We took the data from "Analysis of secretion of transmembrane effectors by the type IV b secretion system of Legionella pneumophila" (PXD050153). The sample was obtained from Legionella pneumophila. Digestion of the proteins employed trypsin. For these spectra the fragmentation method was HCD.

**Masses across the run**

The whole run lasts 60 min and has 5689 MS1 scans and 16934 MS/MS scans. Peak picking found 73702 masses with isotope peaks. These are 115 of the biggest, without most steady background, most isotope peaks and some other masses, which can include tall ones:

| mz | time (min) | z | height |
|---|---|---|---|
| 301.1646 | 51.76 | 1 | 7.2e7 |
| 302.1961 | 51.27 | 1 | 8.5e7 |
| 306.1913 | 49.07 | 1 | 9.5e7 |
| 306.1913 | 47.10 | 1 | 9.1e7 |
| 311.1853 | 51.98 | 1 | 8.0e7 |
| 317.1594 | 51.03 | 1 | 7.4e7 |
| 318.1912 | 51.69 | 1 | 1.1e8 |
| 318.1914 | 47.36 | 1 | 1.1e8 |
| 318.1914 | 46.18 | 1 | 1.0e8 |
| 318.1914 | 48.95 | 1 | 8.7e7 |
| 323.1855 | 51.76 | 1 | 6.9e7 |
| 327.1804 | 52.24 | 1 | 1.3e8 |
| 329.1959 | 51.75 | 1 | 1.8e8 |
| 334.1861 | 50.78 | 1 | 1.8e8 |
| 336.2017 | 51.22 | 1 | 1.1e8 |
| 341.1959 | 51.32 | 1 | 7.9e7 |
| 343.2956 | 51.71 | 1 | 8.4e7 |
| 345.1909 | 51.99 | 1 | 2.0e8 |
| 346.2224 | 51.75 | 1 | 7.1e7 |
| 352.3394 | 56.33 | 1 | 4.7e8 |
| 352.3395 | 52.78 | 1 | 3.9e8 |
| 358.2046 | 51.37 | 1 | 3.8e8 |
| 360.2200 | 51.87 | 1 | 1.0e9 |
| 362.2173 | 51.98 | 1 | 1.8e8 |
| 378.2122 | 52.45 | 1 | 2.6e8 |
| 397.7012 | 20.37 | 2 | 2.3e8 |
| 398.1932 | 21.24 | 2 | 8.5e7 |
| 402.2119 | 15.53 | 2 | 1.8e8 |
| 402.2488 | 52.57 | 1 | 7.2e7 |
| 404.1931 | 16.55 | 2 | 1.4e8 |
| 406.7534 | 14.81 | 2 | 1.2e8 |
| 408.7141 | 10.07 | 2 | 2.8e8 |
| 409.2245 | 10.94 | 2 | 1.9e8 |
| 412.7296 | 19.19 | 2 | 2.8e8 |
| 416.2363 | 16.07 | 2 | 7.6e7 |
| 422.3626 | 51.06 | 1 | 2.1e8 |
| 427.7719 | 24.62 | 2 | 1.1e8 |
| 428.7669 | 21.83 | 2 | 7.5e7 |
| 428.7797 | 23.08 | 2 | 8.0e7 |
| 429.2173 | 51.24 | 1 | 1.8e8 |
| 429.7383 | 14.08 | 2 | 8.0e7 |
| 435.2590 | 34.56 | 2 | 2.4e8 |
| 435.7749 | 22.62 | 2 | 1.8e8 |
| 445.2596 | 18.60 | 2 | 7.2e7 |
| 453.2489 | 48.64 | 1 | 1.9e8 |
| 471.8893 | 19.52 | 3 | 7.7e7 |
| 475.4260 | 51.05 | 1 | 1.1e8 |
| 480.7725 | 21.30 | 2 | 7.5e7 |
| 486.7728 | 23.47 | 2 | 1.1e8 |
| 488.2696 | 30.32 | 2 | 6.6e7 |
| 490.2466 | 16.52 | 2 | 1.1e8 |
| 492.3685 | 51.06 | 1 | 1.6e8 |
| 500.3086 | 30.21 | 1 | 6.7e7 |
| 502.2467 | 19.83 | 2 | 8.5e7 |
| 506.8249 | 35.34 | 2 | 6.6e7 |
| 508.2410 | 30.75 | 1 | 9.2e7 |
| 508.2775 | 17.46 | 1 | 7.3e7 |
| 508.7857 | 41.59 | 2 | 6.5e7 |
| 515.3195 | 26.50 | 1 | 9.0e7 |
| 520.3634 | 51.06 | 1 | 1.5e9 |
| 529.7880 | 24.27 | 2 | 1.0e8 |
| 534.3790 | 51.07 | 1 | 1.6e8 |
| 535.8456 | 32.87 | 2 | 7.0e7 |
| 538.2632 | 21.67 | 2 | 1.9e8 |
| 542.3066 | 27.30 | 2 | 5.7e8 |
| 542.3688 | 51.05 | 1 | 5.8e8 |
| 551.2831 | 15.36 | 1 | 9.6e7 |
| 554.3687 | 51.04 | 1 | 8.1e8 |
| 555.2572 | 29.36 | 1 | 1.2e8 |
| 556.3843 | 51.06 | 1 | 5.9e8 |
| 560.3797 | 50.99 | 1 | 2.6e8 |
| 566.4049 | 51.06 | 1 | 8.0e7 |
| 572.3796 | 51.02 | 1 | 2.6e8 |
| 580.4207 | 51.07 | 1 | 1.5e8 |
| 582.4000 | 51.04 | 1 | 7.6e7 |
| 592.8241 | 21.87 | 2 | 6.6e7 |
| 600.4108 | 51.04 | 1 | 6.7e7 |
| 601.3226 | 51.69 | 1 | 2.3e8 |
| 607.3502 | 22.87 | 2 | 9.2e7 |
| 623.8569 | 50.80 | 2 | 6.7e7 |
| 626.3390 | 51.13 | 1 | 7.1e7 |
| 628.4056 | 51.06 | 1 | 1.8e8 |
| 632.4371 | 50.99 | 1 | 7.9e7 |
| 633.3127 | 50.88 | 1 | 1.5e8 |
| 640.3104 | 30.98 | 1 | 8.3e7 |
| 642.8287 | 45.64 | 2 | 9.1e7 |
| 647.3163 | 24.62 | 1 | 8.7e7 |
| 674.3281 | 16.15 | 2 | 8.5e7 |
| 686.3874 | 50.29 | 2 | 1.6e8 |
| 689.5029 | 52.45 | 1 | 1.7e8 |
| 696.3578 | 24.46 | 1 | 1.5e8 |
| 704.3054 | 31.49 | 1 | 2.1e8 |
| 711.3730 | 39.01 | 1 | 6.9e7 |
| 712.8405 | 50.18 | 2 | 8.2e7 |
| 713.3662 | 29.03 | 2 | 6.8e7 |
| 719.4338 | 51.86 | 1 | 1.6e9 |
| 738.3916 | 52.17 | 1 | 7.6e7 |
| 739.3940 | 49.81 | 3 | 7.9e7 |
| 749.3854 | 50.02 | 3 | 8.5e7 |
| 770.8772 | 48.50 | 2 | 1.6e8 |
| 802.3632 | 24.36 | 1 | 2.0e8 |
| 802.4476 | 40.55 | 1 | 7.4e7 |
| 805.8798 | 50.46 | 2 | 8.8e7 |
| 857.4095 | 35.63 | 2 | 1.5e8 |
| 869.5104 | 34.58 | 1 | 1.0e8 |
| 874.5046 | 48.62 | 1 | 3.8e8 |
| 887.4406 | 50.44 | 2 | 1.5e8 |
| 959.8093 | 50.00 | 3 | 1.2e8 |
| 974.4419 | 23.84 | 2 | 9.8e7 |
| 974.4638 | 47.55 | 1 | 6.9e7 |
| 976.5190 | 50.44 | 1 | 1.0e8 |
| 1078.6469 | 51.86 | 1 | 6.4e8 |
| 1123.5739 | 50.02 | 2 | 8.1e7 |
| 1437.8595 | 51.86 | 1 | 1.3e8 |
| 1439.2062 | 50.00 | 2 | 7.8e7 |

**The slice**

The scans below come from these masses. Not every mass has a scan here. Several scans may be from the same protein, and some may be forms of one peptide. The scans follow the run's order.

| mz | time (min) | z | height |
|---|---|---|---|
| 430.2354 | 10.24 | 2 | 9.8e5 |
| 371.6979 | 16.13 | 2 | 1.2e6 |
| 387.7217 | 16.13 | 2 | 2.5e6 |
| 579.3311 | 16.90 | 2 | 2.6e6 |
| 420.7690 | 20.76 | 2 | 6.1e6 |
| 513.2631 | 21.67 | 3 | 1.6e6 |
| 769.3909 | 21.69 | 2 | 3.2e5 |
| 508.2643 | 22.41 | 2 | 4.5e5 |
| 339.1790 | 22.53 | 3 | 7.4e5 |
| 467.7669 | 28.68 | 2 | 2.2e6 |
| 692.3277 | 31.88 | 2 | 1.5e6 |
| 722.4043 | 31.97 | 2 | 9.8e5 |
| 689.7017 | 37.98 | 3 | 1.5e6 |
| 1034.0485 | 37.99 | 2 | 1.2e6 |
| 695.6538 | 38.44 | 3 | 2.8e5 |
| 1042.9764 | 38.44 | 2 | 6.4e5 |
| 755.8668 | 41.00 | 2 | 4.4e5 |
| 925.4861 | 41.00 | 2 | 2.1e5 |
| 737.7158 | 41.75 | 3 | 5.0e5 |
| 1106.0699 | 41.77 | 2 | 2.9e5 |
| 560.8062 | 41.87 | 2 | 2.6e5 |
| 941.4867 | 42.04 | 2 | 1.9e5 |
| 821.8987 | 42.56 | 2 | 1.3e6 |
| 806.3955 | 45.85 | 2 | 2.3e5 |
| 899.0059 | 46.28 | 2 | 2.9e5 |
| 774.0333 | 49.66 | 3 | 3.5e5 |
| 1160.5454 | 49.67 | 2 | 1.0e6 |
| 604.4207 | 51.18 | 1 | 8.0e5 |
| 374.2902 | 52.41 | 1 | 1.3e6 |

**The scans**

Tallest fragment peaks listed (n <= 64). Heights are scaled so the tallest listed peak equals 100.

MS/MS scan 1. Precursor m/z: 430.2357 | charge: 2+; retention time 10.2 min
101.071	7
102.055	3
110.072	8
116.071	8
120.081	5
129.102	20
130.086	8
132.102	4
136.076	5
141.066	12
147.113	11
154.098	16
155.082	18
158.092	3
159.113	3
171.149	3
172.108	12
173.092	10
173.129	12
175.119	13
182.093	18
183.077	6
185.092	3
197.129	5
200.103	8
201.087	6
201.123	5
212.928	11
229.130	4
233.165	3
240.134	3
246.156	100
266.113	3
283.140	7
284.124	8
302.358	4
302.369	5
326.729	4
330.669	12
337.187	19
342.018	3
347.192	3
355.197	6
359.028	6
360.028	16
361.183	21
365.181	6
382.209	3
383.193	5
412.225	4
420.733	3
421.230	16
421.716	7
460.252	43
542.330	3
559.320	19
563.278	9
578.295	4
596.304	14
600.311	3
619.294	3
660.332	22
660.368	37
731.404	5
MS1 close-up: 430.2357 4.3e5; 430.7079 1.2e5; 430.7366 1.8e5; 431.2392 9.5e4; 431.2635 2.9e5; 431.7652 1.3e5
What it could be:
  QATVVDAR (99%)
Peak identities:
101.071 a1+
155.082 internal AT-H2O
158.092 y1-NH3+
172.108 a2+
173.092 internal AT
173.129 internal TV-CO
175.119 y1+
182.093 b2-H2O+
183.077 b2-NH3+
200.103 b2+
201.123 internal TV
229.130 y2-NH3+
246.156 y2+
283.140 b3-H2O+
284.124 b3-NH3+
361.183 y3+
382.209 b4-H2O+
383.193 b4-NH3+
421.230 precursor-H2O++
460.252 y4+
559.320 y5+
596.304 b6-H2O+
660.368 y6+
731.404 y7+

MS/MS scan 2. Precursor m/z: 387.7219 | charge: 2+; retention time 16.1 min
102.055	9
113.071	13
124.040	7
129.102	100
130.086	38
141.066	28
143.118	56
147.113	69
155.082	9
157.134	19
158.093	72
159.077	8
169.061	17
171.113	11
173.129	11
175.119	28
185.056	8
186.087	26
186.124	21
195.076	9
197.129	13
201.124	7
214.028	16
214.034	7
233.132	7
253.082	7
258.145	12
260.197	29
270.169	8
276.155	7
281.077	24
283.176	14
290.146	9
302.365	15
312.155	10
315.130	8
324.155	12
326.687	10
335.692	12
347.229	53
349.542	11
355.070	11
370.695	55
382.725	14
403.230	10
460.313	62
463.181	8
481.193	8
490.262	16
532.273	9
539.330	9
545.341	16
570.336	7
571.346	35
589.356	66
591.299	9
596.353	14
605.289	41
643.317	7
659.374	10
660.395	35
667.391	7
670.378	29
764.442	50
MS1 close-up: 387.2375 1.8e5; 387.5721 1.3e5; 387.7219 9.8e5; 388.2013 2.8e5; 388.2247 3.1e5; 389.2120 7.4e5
What it could be:
  NAELSIK (99%)
Peak identities:
102.055 imm. E
129.102 y1-H2O+
130.086 y1-NH3+
147.113 y1+
158.093 a2+
169.061 b2-NH3+
186.087 b2+
260.197 y2+
315.130 b3+
347.229 y3+
460.313 y4+
571.346 y5-H2O+
589.356 y5+
660.395 y6+

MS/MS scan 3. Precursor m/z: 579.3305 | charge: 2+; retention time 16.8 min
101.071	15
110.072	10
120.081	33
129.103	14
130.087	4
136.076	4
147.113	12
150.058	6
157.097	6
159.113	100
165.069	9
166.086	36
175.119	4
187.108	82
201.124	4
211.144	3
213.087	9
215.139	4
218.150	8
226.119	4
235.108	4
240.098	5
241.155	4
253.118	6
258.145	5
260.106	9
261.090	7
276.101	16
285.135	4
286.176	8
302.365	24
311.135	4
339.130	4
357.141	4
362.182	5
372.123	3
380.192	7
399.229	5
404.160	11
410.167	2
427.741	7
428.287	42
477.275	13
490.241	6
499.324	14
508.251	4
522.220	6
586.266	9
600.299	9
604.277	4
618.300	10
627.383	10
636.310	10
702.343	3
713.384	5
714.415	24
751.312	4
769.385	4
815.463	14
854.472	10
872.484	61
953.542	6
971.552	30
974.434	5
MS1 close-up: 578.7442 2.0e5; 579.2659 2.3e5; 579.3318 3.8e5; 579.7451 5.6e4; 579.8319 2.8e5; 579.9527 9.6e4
What it could be:
  SVVGTSQAPLAK (99%)
Peak identities:
101.071 imm. Q
129.103 y1-H2O+
130.087 y1-NH3+
147.113 y1+
157.097 internal VG
159.113 a2+
187.108 b2+
201.124 y2-NH3+
211.144 internal PL
218.150 y2+
258.145 internal VGT
286.176 b3+
399.229 y8-H2O++
427.741 y9-H2O++
428.287 y4+
477.275 y10-H2O++
499.324 y5+
627.383 y6+
714.415 y7+
815.463 y8+
854.472 y9-H2O+
872.484 y9+
953.542 y10-H2O+
971.552 y10+

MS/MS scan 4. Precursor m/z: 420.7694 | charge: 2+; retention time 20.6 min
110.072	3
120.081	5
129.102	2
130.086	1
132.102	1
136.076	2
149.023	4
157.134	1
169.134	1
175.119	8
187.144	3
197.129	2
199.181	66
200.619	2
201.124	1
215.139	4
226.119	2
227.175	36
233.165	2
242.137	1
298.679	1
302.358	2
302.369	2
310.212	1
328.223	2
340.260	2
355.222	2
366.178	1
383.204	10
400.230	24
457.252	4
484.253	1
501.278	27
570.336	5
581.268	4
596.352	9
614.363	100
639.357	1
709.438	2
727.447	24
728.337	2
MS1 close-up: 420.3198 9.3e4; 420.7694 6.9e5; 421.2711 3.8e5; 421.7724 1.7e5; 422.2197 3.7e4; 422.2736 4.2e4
What it could be:
  ILLTPQR (99%)
Peak identities:
175.119 y1+
187.144 internal LT-CO
197.129 internal LT-H2O
199.181 a2+
215.139 internal LT
226.119 internal PQ
227.175 b2+
242.137 y4-H2O++
298.679 y5-H2O++
310.212 internal LLT-H2O
328.223 internal LLT
340.260 b3+
355.222 y6-H2O++
383.204 y3-NH3+
400.230 y3+
484.253 y4-NH3+
501.278 y4+
596.352 y5-H2O+
614.363 y5+
709.438 y6-H2O+
727.447 y6+

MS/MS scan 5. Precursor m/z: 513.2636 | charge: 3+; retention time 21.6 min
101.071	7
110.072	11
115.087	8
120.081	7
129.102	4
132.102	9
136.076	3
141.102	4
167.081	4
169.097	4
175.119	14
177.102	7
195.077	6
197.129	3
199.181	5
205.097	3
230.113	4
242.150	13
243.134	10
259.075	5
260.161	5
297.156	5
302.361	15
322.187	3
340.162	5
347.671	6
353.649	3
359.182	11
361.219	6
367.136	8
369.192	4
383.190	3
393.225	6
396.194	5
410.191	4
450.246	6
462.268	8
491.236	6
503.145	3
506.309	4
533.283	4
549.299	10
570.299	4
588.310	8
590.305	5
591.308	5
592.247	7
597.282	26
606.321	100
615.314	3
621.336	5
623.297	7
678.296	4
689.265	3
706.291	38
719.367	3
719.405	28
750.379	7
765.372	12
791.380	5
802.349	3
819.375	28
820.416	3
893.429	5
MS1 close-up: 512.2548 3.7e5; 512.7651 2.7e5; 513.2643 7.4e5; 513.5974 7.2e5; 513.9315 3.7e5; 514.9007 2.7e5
What it could be:
  DNHPQNLLGSTSVR (99%)
Peak identities:
101.071 imm. Q
110.072 imm. H
175.119 y1+
340.162 internal PQN
353.649 b6++
361.219 y3+
367.136 b3+
410.191 b7++
462.268 y4+
549.299 y5+
588.310 y6-H2O+
592.247 b5+
606.321 y6+
678.296 a6+
689.265 b6-NH3+
706.291 b6+
719.405 y7+
791.380 a7+
802.349 b7-NH3+
819.375 b7+

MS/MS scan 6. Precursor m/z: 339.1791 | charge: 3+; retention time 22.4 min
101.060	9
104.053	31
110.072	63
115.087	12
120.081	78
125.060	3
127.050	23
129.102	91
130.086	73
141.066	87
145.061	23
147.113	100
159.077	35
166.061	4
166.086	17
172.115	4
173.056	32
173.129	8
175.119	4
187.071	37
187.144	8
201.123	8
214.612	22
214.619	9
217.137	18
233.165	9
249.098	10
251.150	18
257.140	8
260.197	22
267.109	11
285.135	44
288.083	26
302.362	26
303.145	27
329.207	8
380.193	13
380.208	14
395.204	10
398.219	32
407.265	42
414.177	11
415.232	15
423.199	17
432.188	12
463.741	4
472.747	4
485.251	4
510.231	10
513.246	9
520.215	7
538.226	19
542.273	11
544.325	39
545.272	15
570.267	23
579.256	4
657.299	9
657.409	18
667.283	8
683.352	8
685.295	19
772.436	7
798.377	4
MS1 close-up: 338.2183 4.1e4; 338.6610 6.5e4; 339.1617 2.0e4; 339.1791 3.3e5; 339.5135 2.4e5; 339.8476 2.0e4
What it could be:
  ADGDLHFIK (99%)
Peak identities:
110.072 imm. H
120.081 imm. F
129.102 y1-H2O+
130.086 y1-NH3+
147.113 y1+
159.077 a2+
187.071 b2+
260.197 y2+
288.083 internal DGD
329.207 y5++
398.219 internal LHF
407.265 y3+
415.232 y7++
423.199 internal GDLH
463.741 y8-H2O++
472.747 y8++
513.246 internal DLHF
544.325 y4+
657.409 y5+
772.436 y6+

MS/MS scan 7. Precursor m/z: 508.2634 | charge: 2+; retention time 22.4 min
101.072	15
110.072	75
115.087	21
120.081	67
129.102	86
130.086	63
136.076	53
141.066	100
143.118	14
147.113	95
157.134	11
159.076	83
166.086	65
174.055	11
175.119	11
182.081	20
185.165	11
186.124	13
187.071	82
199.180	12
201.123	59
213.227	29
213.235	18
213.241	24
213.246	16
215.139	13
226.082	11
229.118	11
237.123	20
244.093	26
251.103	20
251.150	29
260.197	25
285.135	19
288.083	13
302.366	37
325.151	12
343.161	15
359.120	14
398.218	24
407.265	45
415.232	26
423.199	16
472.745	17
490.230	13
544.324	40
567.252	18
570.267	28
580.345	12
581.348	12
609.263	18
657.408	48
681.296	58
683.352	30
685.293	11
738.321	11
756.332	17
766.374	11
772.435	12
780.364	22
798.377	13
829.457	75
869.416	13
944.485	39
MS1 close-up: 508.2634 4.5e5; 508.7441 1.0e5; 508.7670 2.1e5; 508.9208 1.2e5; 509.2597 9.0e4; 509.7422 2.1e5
The same neutral mass as scan 6, at another charge and at about the same time. The peaks in common include scan 6's y1+, y2+, y3+, y4+, y5+, y6+, y7++ and y8++.
What it could be:
  ADGDLHFIK (99%)
Peak identities:
110.072 imm. H
120.081 imm. F
129.102 y1-H2O+
130.086 y1-NH3+
147.113 y1+
159.076 a2+
187.071 b2+
201.123 internal DL-CO
226.082 b3-H2O+
229.118 internal DL
244.093 b3+
251.150 internal LH
260.197 y2+
285.135 internal HF
288.083 internal DGD
359.120 b4+
398.218 internal LHF
407.265 y3+
415.232 y7++
423.199 internal GDLH
472.745 y8++
544.324 y4+
609.263 b6+
657.408 y5+
738.321 b7-H2O+
756.332 b7+
772.435 y6+
829.457 y7+
869.416 b8+
944.485 y8+

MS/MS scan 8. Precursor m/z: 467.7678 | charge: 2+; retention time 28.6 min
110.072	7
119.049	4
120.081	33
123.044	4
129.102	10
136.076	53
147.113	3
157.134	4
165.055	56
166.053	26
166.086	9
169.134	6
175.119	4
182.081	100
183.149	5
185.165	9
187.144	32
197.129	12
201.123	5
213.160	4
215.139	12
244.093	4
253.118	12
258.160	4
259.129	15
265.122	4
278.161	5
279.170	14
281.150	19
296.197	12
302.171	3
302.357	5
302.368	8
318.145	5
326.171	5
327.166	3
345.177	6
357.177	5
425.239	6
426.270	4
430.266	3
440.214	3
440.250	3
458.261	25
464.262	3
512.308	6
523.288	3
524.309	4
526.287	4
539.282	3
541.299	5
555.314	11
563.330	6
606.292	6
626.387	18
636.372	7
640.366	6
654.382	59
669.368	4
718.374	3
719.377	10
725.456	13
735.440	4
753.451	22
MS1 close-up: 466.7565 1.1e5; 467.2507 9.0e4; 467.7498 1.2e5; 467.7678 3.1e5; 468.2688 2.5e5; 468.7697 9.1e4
What it could be:
  KTDLPVVY (99%)
Peak identities:
136.076 imm. Y
169.134 internal PV-CO
182.081 y1+
197.129 internal PV
278.161 b5++
281.150 y2+
296.197 internal PVV
326.171 internal DLP
327.166 b3-H2O+
345.177 b3+
425.239 internal DLPV
430.266 a4+
440.250 b4-H2O+
458.261 b4+
555.314 b5+
626.387 a6+
636.372 b6-H2O+
654.382 b6+
725.456 a7+
735.440 b7-H2O+
753.451 b7+

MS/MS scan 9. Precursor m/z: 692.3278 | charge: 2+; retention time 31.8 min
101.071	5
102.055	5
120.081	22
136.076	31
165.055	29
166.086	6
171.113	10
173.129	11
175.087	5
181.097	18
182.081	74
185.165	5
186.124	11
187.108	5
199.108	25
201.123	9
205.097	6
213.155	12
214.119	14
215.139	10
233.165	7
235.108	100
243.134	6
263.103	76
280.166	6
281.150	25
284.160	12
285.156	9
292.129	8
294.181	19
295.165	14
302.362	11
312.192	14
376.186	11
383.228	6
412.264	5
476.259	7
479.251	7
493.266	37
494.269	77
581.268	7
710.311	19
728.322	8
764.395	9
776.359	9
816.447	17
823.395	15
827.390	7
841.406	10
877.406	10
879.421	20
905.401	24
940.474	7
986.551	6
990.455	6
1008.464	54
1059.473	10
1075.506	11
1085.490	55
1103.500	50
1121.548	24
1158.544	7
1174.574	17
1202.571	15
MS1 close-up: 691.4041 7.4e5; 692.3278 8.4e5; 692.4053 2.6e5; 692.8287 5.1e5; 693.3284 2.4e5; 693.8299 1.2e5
What it could be:
  DFIEDREPTVY (99%)
Peak identities:
102.055 imm. E
120.081 imm. F
136.076 imm. Y
171.113 internal PT-CO
173.129 internal TV-CO
181.097 internal PT-H2O
182.081 y1+
199.108 internal PT
201.123 internal TV
215.139 internal IE-CO
235.108 a2+
243.134 internal IE
263.103 b2+
281.150 y2+
376.186 b3+
479.251 y4+
764.395 y6+
776.359 b6+
877.406 a7+
879.421 y7+
905.401 b7+
990.455 y8-H2O+
1008.464 y8+
1075.506 a9+
1085.490 b9-H2O+
1103.500 b9+
1121.548 y9+
1174.574 a10+
1202.571 b10+

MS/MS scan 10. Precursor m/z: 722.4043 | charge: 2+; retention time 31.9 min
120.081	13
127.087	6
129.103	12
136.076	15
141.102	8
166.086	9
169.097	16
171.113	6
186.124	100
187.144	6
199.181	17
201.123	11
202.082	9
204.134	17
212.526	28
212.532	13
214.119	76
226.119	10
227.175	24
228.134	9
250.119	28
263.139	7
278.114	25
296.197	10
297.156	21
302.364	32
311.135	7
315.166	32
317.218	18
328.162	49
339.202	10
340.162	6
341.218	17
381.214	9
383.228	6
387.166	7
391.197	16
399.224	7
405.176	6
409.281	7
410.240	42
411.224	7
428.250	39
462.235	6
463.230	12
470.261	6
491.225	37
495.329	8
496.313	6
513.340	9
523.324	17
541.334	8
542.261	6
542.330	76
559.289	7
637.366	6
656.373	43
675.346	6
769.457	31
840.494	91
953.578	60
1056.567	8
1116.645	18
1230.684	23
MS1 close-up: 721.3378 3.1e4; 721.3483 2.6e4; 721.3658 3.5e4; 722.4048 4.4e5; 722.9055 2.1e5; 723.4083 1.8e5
What it could be:
  NVNYIAINPQLGK (99%)
Peak identities:
129.103 y1-H2O+
136.076 imm. Y
171.113 internal LG
186.124 a2+
204.134 y2+
214.119 b2+
226.119 internal PQ
228.134 internal IN
250.119 internal NY-CO
278.114 internal NY
311.135 b3-NH3+
317.218 y3+
328.162 b3+
339.202 internal PQL
340.162 internal NPQ
391.197 internal NYI
428.250 y4-NH3+
462.235 internal NYIA
463.230 a4+
491.225 b4+
542.330 y5+
656.373 y6+
675.346 b6+
769.457 y7+
840.494 y8+
953.578 y9+
1116.645 y10+
1230.684 y11+

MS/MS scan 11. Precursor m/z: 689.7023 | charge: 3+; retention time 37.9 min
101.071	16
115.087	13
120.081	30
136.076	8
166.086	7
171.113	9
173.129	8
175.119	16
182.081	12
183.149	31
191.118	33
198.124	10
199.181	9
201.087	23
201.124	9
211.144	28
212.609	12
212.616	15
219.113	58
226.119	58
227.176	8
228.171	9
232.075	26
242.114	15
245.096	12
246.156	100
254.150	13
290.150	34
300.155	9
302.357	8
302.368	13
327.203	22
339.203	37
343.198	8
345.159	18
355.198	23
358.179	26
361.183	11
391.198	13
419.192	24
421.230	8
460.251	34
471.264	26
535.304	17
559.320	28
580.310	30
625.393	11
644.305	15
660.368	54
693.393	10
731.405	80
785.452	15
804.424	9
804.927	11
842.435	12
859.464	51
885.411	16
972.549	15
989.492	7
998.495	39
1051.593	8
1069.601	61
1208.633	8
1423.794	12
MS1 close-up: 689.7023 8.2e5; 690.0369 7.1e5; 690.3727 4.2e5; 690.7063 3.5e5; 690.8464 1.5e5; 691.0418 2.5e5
Compared with scan 1, the neutral mass is about 1207.63 Da heavier. The peaks in common include that scan's y1+, y2+, y3+, y4+, y5+, y6+ and y7+.
What it could be:
  AFAEPQPSGLPLQATVVDAR (99%)
Peak identities:
101.071 imm. Q
120.081 imm. F
171.113 internal GL
173.129 internal TV-CO
175.119 y1+
183.149 internal LP-CO
191.118 a2+
198.124 internal PQ-CO
201.087 internal AE
201.124 internal TV
211.144 internal LP
219.113 b2+
226.119 internal PQ
242.114 internal PSG
246.156 y2+
290.150 b3+
339.203 internal PLQ
355.198 internal PSGL
361.183 y3+
391.198 a4+
419.192 b4+
421.230 y8-H2O++
460.251 y4+
535.304 y10++
559.320 y5+
580.310 internal PQPSGL
644.305 b6+
660.368 y6+
731.405 y7+
842.435 y8-NH3+
859.464 y8+
885.411 b9+
972.549 y9+
998.495 b10+
1051.593 y10-H2O+
1069.601 y10+
1208.633 b12+
1423.794 y14+

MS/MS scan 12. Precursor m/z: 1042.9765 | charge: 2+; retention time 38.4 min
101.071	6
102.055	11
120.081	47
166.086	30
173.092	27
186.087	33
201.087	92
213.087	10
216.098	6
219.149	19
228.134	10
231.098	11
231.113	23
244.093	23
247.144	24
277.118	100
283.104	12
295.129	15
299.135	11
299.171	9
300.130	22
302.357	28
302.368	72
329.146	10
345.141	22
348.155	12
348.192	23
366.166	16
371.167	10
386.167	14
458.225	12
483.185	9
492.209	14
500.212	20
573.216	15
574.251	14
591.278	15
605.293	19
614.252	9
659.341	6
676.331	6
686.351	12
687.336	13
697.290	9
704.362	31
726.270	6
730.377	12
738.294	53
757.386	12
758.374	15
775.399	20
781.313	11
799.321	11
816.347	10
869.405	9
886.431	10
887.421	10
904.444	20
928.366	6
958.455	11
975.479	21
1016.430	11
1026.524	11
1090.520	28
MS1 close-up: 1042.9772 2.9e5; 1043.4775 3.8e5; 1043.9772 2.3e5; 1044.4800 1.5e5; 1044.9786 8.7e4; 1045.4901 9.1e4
What it could be:
  VFTENLAEATTNENGQAEF (99%)
Peak identities:
101.071 imm. Q
102.055 imm. E
120.081 imm. F
166.086 y1+
219.149 a2+
247.144 b2+
277.118 y2-H2O+
295.129 y2+
299.171 internal NLA
300.130 internal NGQ
329.146 internal QAE
345.141 internal TEN
348.155 y3-H2O+
348.192 b3+
366.166 y3+
371.167 internal NGQA
386.167 internal GQAE
458.225 internal TENL
492.209 internal FTEN
574.251 b5-NH3+
591.278 b5+
686.351 b6-H2O+
687.336 b6-NH3+
704.362 b6+
757.386 b7-H2O+
758.374 b7-NH3+
775.399 b7+
886.431 b8-H2O+
887.421 b8-NH3+
904.444 b8+
958.455 b9-NH3+
975.479 b9+

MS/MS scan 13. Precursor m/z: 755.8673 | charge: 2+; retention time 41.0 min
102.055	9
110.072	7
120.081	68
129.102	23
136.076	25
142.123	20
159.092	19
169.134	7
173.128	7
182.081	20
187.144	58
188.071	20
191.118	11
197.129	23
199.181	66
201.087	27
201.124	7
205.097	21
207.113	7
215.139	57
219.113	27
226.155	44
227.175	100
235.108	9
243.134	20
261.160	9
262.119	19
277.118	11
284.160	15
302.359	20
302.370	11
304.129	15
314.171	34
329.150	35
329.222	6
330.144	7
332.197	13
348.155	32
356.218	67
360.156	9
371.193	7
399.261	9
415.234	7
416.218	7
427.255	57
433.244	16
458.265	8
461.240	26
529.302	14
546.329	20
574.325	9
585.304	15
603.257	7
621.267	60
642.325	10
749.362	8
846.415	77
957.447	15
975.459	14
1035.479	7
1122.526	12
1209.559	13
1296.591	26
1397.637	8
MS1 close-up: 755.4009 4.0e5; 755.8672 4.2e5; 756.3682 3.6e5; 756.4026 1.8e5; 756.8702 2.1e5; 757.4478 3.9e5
What it could be:
  ITSSFEPKPFDGW (99%)
Peak identities:
102.055 imm. E
120.081 imm. F
159.092 imm. W
187.144 a2+
197.129 b2-H2O+
205.097 y1+
215.139 b2+
262.119 y2+
284.160 b3-H2O+
360.156 internal PFD
371.193 b4-H2O+
585.304 internal PKPFD
603.257 y5-H2O+
621.267 y5+
642.325 internal PKPFDG
749.362 y6+
846.415 y7+
957.447 y8-H2O+
975.459 y8+
1122.526 y9+
1209.559 y10+
1296.591 y11+
1397.637 y12+

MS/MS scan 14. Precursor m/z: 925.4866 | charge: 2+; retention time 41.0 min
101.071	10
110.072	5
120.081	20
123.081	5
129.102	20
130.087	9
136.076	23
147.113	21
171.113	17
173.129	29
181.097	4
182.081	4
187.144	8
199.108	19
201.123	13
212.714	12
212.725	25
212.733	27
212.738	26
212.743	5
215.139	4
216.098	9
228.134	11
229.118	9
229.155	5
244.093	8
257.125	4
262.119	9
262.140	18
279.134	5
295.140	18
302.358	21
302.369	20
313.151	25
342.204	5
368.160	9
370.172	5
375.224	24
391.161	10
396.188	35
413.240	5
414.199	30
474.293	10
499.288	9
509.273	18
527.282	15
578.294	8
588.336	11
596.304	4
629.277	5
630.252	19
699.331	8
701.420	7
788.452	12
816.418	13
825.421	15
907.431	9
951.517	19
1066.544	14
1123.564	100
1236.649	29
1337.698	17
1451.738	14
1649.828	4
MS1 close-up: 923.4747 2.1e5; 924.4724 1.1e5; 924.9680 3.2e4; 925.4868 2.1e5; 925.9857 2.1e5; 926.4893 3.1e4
What it could be:
  SLPTNTIGDYSLNVLDK (99%)
Peak identities:
129.102 y1-H2O+
130.087 y1-NH3+
136.076 imm. Y
147.113 y1+
171.113 internal IG
173.129 a2+
181.097 internal PT-H2O
187.144 internal TI-CO
199.108 internal PT
201.123 b2+
215.139 internal TI
216.098 internal TN
228.134 internal LN
229.118 internal LD
262.140 y2+
295.140 internal PTN-H2O
313.151 internal PTN
375.224 y3+
414.199 internal PTNT
474.293 y4+
527.282 internal PTNTI
588.336 y5+
596.304 b6-H2O+
701.420 y6+
788.452 y7+
816.418 y15-H2O++
825.421 y15++
951.517 y8+
1066.544 y9+
1123.564 y10+
1236.649 y11+
1337.698 y12+
1451.738 y13+
1649.828 y15+

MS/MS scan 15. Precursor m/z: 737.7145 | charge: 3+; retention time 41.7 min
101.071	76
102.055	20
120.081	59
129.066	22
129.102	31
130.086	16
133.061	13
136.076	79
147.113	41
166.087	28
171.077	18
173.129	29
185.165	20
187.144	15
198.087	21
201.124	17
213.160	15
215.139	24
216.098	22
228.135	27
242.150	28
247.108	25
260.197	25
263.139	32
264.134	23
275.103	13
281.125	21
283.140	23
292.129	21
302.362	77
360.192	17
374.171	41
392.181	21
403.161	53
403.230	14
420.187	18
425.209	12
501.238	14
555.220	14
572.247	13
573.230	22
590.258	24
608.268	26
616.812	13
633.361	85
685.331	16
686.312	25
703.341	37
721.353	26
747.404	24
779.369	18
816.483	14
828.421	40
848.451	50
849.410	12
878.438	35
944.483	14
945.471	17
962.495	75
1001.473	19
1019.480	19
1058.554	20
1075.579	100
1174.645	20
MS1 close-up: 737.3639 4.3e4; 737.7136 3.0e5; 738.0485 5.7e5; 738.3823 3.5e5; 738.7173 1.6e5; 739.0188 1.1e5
What it could be:
  QYQSTIQSTVINTNPFEIK (99%)
Peak identities:
101.071 a1+
102.055 imm. E
120.081 imm. F
129.102 y1-H2O+
130.086 y1-NH3+
136.076 imm. Y
147.113 y1+
173.129 internal TV-CO
185.165 internal VI-CO
187.144 internal TI-CO
198.087 internal QS-H2O
201.124 internal TV
213.160 internal VI
215.139 internal TI
216.098 internal QS
228.135 internal IN
242.150 internal IQ
260.197 y2+
264.134 a2+
275.103 b2-NH3+
292.129 b2+
374.171 internal PFE
403.161 b3-NH3+
420.187 b3+
590.258 b5-H2O+
608.268 b5+
633.361 y5+
703.341 b6-H2O+
721.353 b6+
747.404 y6+
848.451 y7+
849.410 b7+
944.483 y8-H2O+
945.471 y8-NH3+
962.495 y8+
1019.480 b9-H2O+
1058.554 y9-NH3+
1075.579 y9+
1174.645 y10+

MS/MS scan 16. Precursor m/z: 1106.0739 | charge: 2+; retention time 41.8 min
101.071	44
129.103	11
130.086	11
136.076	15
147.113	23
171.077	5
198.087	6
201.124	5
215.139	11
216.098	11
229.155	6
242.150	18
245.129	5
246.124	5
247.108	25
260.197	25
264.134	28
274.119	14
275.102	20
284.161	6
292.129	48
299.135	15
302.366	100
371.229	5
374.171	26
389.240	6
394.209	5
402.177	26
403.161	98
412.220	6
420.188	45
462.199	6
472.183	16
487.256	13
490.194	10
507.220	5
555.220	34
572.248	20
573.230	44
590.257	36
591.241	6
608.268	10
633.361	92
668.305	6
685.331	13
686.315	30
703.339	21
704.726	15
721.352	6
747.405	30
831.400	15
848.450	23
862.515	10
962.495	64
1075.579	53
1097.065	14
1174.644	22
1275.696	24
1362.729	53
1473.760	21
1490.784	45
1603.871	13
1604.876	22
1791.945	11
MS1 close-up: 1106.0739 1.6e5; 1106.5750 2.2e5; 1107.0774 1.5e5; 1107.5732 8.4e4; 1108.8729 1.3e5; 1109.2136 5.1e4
Same neutral mass as scan 15, in a different charge state and at about the same time. Shared peaks include scan 15's y1+, y2+, y5+, y6+, y7+, y8+, y9+ and y10+.
What it could be:
  QYQSTIQSTVINTNPFEIK (99%)
Peak identities:
101.071 a1+
129.103 y1-H2O+
130.086 y1-NH3+
136.076 imm. Y
147.113 y1+
198.087 internal QS-H2O
201.124 internal TV
215.139 internal TI
216.098 internal QS
242.150 internal IQ
245.129 internal PF
260.197 y2+
264.134 a2+
274.119 b2-H2O+
275.102 b2-NH3+
292.129 b2+
371.229 y3-H2O+
374.171 internal PFE
389.240 y3+
402.177 b3-H2O+
403.161 b3-NH3+
420.188 b3+
487.256 internal PFEI
490.194 b4-NH3+
507.220 b4+
590.257 b5-H2O+
591.241 b5-NH3+
608.268 b5+
633.361 y5+
703.339 b6-H2O+
721.352 b6+
747.405 y6+
831.400 b7-H2O+
848.450 y7+
962.495 y8+
1075.579 y9+
1097.065 precursor-H2O++
1174.644 y10+
1275.696 y11+
1362.729 y12+
1473.760 y13-NH3+
1490.784 y13+
1603.871 y14+
1604.876 y14+ M+1
1791.945 y16+

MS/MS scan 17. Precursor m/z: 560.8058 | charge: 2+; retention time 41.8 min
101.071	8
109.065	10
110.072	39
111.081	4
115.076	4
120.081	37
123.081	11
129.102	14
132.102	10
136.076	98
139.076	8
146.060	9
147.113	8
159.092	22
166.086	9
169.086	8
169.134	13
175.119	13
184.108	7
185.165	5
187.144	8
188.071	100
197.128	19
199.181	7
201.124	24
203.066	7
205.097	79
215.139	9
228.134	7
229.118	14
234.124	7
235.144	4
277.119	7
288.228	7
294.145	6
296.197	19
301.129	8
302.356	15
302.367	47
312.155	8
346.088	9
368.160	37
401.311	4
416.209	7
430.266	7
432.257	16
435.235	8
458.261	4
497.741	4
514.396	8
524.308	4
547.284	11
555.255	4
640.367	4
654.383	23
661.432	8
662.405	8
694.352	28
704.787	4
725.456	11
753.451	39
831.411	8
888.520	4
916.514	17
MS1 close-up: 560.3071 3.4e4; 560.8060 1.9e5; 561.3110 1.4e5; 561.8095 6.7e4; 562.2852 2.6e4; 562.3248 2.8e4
Against scan 8, the neutral mass is about 186.08 Da heavier. Shared peaks include scan 8's b4+, b6+ and b7+. Shifted by that mass: scan 8's y1+ to 368.160 (y2+ here).
What it could be:
  KTDLPVVYW (98%)
Peak identities:
136.076 imm. Y
159.092 imm. W
205.097 y1+
296.197 internal PVV
368.160 y2+
430.266 a4+
458.261 b4+
654.383 b6+
725.456 a7+
753.451 b7+
888.520 a8+
916.514 b8+

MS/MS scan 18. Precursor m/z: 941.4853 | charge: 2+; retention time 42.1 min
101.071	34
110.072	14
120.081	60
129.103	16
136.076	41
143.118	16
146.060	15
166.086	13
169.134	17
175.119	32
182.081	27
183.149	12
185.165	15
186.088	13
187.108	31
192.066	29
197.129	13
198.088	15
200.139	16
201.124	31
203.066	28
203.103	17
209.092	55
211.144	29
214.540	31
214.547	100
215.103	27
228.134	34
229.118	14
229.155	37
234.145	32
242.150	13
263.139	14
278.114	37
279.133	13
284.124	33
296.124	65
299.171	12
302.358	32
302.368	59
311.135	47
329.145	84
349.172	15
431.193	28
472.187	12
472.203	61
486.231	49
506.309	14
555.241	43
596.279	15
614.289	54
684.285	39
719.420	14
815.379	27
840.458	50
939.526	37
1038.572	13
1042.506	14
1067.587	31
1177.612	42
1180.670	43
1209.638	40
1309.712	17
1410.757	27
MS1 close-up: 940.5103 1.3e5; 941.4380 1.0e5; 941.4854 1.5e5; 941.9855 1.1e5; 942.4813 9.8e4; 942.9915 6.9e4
What it could be:
  IPADFQGNGYVNVAFIR as its M+1 isotope (75%)
  IPADFQ(+0.98)GNGYVNVAFIR (5%)
The extra dalton could be deamidation or an isotope peak.
Peak identities (first sequence):
101.071 imm. Q
120.081 imm. F
136.076 imm. Y
175.119 y1+
183.149 a2+
211.144 b2+
506.309 y4+
719.420 y6+
1038.572 y9+
1209.638 y11+

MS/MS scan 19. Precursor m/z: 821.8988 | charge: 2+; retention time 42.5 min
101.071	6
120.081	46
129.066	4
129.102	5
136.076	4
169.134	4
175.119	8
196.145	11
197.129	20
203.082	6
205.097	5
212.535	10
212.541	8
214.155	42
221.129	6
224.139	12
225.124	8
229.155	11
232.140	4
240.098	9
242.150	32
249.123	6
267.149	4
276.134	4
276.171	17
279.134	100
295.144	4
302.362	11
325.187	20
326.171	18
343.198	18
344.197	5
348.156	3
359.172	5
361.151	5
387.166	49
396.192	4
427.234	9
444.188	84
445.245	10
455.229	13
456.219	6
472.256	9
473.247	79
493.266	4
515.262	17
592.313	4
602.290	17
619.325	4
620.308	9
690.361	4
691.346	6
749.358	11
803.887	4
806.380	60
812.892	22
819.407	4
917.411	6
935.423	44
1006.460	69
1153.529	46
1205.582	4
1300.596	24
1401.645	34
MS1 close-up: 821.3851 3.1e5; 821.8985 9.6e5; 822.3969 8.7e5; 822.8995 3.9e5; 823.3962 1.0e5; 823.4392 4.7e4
What it could be:
  QLTFFAEGFEPGSGR (50%)
  QITFFAEGFEPGSGR (50%)
The sequence fits with Ile and with Leu.
Peak identities (first sequence):
101.071 a1+
120.081 imm. F
175.119 y1+
205.097 internal GF
214.155 a2+
221.129 internal TF-CO
224.139 b2-H2O+
225.124 b2-NH3+
232.140 y2+
242.150 b2+
249.123 internal TF
267.149 internal FF-CO
295.144 internal FF
325.187 b3-H2O+
326.171 b3-NH3+
343.198 b3+
348.156 internal FAE
359.172 y4-NH3+
396.192 internal TFF
456.219 y5-NH3+
472.256 b4-H2O+
473.247 y5+
602.290 y6+
619.325 b5-H2O+
620.308 b5-NH3+
690.361 b6-H2O+
691.346 b6-NH3+
749.358 y7+
806.380 y8+
812.892 precursor-H2O++
819.407 b7-H2O+
917.411 y9-H2O+
935.423 y9+
1006.460 y10+
1153.529 y11+
1300.596 y12+
1401.645 y13+

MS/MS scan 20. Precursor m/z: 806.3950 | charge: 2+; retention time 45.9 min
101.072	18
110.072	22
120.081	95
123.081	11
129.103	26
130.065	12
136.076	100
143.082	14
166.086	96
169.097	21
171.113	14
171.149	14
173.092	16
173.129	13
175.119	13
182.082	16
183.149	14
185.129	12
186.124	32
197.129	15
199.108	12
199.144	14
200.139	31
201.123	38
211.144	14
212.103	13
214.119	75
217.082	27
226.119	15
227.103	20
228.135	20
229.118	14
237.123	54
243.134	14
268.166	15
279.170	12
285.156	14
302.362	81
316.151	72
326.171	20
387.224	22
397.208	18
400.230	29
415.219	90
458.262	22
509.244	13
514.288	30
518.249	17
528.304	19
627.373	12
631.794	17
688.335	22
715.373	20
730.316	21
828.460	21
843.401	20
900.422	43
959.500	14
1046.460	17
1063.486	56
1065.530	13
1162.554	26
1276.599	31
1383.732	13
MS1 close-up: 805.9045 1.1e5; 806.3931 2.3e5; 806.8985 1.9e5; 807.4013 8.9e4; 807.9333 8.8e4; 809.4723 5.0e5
What it could be:
  IPADFQGNGYVNVAF (99%)
Peak identities:
101.072 imm. Q
120.081 imm. F
136.076 imm. Y
166.086 y1+
183.149 a2+
211.144 b2+
237.123 y2+
285.156 internal NVA
397.208 b4+
843.401 b8+
900.422 b9+
1046.460 b10-NH3+
1063.486 b10+
1162.554 b11+
1276.599 b12+

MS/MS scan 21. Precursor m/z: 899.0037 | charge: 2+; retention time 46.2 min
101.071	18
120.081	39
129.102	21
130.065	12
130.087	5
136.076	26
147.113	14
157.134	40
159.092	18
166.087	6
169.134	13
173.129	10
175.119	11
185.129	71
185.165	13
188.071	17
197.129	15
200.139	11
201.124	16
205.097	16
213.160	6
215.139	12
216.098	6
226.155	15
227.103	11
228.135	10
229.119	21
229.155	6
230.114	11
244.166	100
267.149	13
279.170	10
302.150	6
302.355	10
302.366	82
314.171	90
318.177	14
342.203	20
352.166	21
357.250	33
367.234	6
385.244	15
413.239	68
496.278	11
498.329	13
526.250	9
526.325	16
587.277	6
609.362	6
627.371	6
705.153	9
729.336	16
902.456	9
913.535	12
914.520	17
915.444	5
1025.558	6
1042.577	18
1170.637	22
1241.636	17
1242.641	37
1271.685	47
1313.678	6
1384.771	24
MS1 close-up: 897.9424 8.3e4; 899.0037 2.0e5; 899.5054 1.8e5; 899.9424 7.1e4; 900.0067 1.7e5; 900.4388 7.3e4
What it could be:
  ALEVLTQQTVDQ(+0.98)ILPK (75%)
  ALEVLTQQ(+0.98)TVDQILPK (15%)
The fragments leave the site open.
Peak identities (first sequence):
101.071 imm. Q
129.102 y1-H2O+
130.087 y1-NH3+
147.113 y1+
157.134 a2+
173.129 internal TV-CO
185.129 b2+
185.165 internal VL-CO
197.129 internal LT-H2O
201.124 internal TV
213.160 internal VL
215.139 internal LT
226.155 y2-H2O+
229.119 internal EV
230.114 internal TQ
244.166 y2+
314.171 b3+
342.203 internal LEV
357.250 y3+
385.244 a4+
413.239 b4+
498.329 a5+
526.325 b5+
609.362 b6-H2O+
627.371 b6+
914.520 y8+
1025.558 y9-NH3+
1042.577 y9+
1170.637 y10+
1271.685 y11+
1384.771 y12+

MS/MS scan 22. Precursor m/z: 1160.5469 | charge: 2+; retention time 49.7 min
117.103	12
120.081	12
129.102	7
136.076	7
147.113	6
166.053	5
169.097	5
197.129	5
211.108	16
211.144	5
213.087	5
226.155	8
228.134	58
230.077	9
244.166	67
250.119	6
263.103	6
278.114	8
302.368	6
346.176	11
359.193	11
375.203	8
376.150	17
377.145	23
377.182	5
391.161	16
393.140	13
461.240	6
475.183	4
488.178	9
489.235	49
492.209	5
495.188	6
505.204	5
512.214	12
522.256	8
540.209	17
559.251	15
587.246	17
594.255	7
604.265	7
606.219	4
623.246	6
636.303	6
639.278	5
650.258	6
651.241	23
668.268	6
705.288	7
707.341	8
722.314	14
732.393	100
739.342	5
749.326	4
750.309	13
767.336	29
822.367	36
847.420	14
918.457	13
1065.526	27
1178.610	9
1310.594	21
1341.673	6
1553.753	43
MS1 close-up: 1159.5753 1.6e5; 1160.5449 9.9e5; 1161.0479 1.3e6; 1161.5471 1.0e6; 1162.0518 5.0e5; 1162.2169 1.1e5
What it could be:
  VQFDNYPDYIFADPLYDPK (99%)
Peak identities:
120.081 imm. F
129.102 y1-H2O+
136.076 imm. Y
147.113 y1+
211.108 b2-NH3+
211.144 internal PL
213.087 internal PD
226.155 y2-H2O+
228.134 b2+
230.077 internal DN
244.166 y2+
250.119 internal NY-CO
263.103 internal FD
278.114 internal NY
359.193 y3+
375.203 b3+
376.150 internal YPD
377.145 internal FDN
391.161 internal QFD
393.140 internal DNY
489.235 internal PDYI
505.204 internal QFDN
522.256 y4+
540.209 internal FDNY
587.246 b5-NH3+
636.303 internal PDYIF
707.341 internal PDYIFA
732.393 y6+
739.342 a6+
749.326 b6-H2O+
750.309 b6-NH3+
767.336 b6+
847.420 y7+
918.457 y8+
1065.526 y9+
1178.610 y10+
1341.673 y11+
1553.753 y13+

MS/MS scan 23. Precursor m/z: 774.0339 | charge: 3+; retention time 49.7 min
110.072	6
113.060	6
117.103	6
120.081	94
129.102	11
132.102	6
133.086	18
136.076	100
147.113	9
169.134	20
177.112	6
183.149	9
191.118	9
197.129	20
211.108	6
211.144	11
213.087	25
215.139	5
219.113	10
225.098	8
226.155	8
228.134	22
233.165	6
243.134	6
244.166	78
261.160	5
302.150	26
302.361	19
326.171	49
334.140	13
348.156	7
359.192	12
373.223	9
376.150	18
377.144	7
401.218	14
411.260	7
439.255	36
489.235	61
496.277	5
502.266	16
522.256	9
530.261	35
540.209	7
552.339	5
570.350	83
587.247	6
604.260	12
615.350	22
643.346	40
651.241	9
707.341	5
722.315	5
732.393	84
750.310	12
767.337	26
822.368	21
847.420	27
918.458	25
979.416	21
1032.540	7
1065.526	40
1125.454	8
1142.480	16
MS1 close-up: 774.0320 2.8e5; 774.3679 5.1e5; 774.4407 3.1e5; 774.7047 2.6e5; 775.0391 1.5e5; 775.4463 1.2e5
Same neutral mass as scan 22, in a different charge state and at about the same time. Shared peaks include that scan's y1+, y2+, y3+, y4+, y6+, y7+, y8+ and y9+.
What it could be:
  VQFDNYPDYIFADPLYDPK (99%)
Peak identities:
120.081 imm. F
129.102 y1-H2O+
136.076 imm. Y
147.113 y1+
183.149 internal PL-CO
191.118 internal FA-CO
211.108 b2-NH3+
211.144 internal PL
213.087 internal PD
219.113 internal FA
226.155 y2-H2O+
228.134 b2+
233.165 internal IF-CO
244.166 y2+
261.160 internal IF
326.171 internal DPL
334.140 internal FAD
359.192 y3+
376.150 internal YPD
377.144 internal FDN
489.235 internal PDYI
522.256 y4+
540.209 internal FDNY
587.247 b5-NH3+
707.341 internal PDYIFA
732.393 y6+
750.310 b6-NH3+
767.337 b6+
847.420 y7+
918.458 y8+
979.416 b8+
1065.526 y9+
1125.454 b9-NH3+
1142.480 b9+

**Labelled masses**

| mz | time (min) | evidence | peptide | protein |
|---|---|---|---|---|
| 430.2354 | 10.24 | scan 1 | QATVVDAR | Alpha-2-macroglobulin (A0AAN5T038) |
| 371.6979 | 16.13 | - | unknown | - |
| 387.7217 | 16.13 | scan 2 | NAELSIK | Alpha-2-macroglobulin (A0AAN5T038) |
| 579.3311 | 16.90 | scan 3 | SVVGTSQAPLAK | Alpha-2-macroglobulin (A0AAN5T038) |
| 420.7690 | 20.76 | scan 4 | ILLTPQR | Alpha-2-macroglobulin (A0AAN5T038) |
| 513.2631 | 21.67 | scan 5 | DNHPQNLLGSTSVR | Alpha-2-macroglobulin (A0AAN5T038) |
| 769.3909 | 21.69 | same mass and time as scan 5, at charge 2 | DNHPQNLLGSTSVR | Alpha-2-macroglobulin (A0AAN5T038) |
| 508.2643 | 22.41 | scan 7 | ADGDLHFIK | Alpha-2-macroglobulin (A0AAN5T038) |
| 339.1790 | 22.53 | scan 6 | ADGDLHFIK | Alpha-2-macroglobulin (A0AAN5T038) |
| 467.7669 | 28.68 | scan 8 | KTDLPVVY | Alpha-2-macroglobulin (A0AAN5T038) |
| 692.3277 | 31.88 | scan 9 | DFIEDREPTVY | Alpha-2-macroglobulin (A0AAN5T038) |
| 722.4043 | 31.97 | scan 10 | NVNYIAINPQLGK | Alpha-2-macroglobulin (A0AAN5T038) |
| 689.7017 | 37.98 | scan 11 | AFAEPQPSGLPLQATVVDAR | Alpha-2-macroglobulin (A0AAN5T038) |
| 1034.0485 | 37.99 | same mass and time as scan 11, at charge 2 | AFAEPQPSGLPLQATVVDAR | Alpha-2-macroglobulin (A0AAN5T038) |
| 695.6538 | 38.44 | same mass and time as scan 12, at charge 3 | VFTENLAEATTNENGQAEF | Alpha-2-macroglobulin (A0AAN5T038) |
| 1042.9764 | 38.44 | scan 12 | VFTENLAEATTNENGQAEF | Alpha-2-macroglobulin (A0AAN5T038) |
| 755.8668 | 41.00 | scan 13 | ITSSFEPKPFDGW | Alpha-2-macroglobulin (A0AAN5T038) |
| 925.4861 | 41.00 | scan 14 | SLPTNTIGDYSLNVLDK | Alpha-2-macroglobulin (A0AAN5T038) |
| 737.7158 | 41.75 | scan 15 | QYQSTIQSTVINTNPFEIK | Alpha-2-macroglobulin (A0AAN5T038) |
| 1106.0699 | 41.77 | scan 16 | QYQSTIQSTVINTNPFEIK | Alpha-2-macroglobulin (A0AAN5T038) |
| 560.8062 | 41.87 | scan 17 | KTDLPVVYW | Alpha-2-macroglobulin (A0AAN5T038) |
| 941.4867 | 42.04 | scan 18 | IPADFQGNGYVNVAFIR as its M+1 isotope (uncertain) | Alpha-2-macroglobulin (A0AAN5T038), if the peptide is right |
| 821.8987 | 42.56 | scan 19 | QLTFFAEGFEPGSGR (I or L uncertain) | Alpha-2-macroglobulin (A0AAN5T038) |
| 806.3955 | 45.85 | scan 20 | IPADFQGNGYVNVAF | Alpha-2-macroglobulin (A0AAN5T038) |
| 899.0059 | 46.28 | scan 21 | ALEVLTQQTVDQ(+0.98)ILPK (site uncertain) | Alpha-2-macroglobulin (A0AAN5T038) |
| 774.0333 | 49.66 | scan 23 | VQFDNYPDYIFADPLYDPK | Alpha-2-macroglobulin (A0AAN5T038) |
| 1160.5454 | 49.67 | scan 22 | VQFDNYPDYIFADPLYDPK | Alpha-2-macroglobulin (A0AAN5T038) |
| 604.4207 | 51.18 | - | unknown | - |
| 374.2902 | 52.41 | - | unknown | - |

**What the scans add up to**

- Scans 1, 2, 3, 4, 5, 6, 7, 8, 9, 10, 11, 12, 13, 14, 15, 16, 17, 19, 20, 21, 22 and 23: 19 peptides of Alpha-2-macroglobulin (JBJ86_02540, A0AAN5T038). These scans cover residues 639-649, 715-734, 775-788, 799-811, 840-865, 870-888, 901-915, 936-944, 950-962, 990-1008, 1015-1031, 1042-1060, 1112-1126, 1213-1228 and 1257-1265 of its 1921 residues. Scan 18 may belong here too.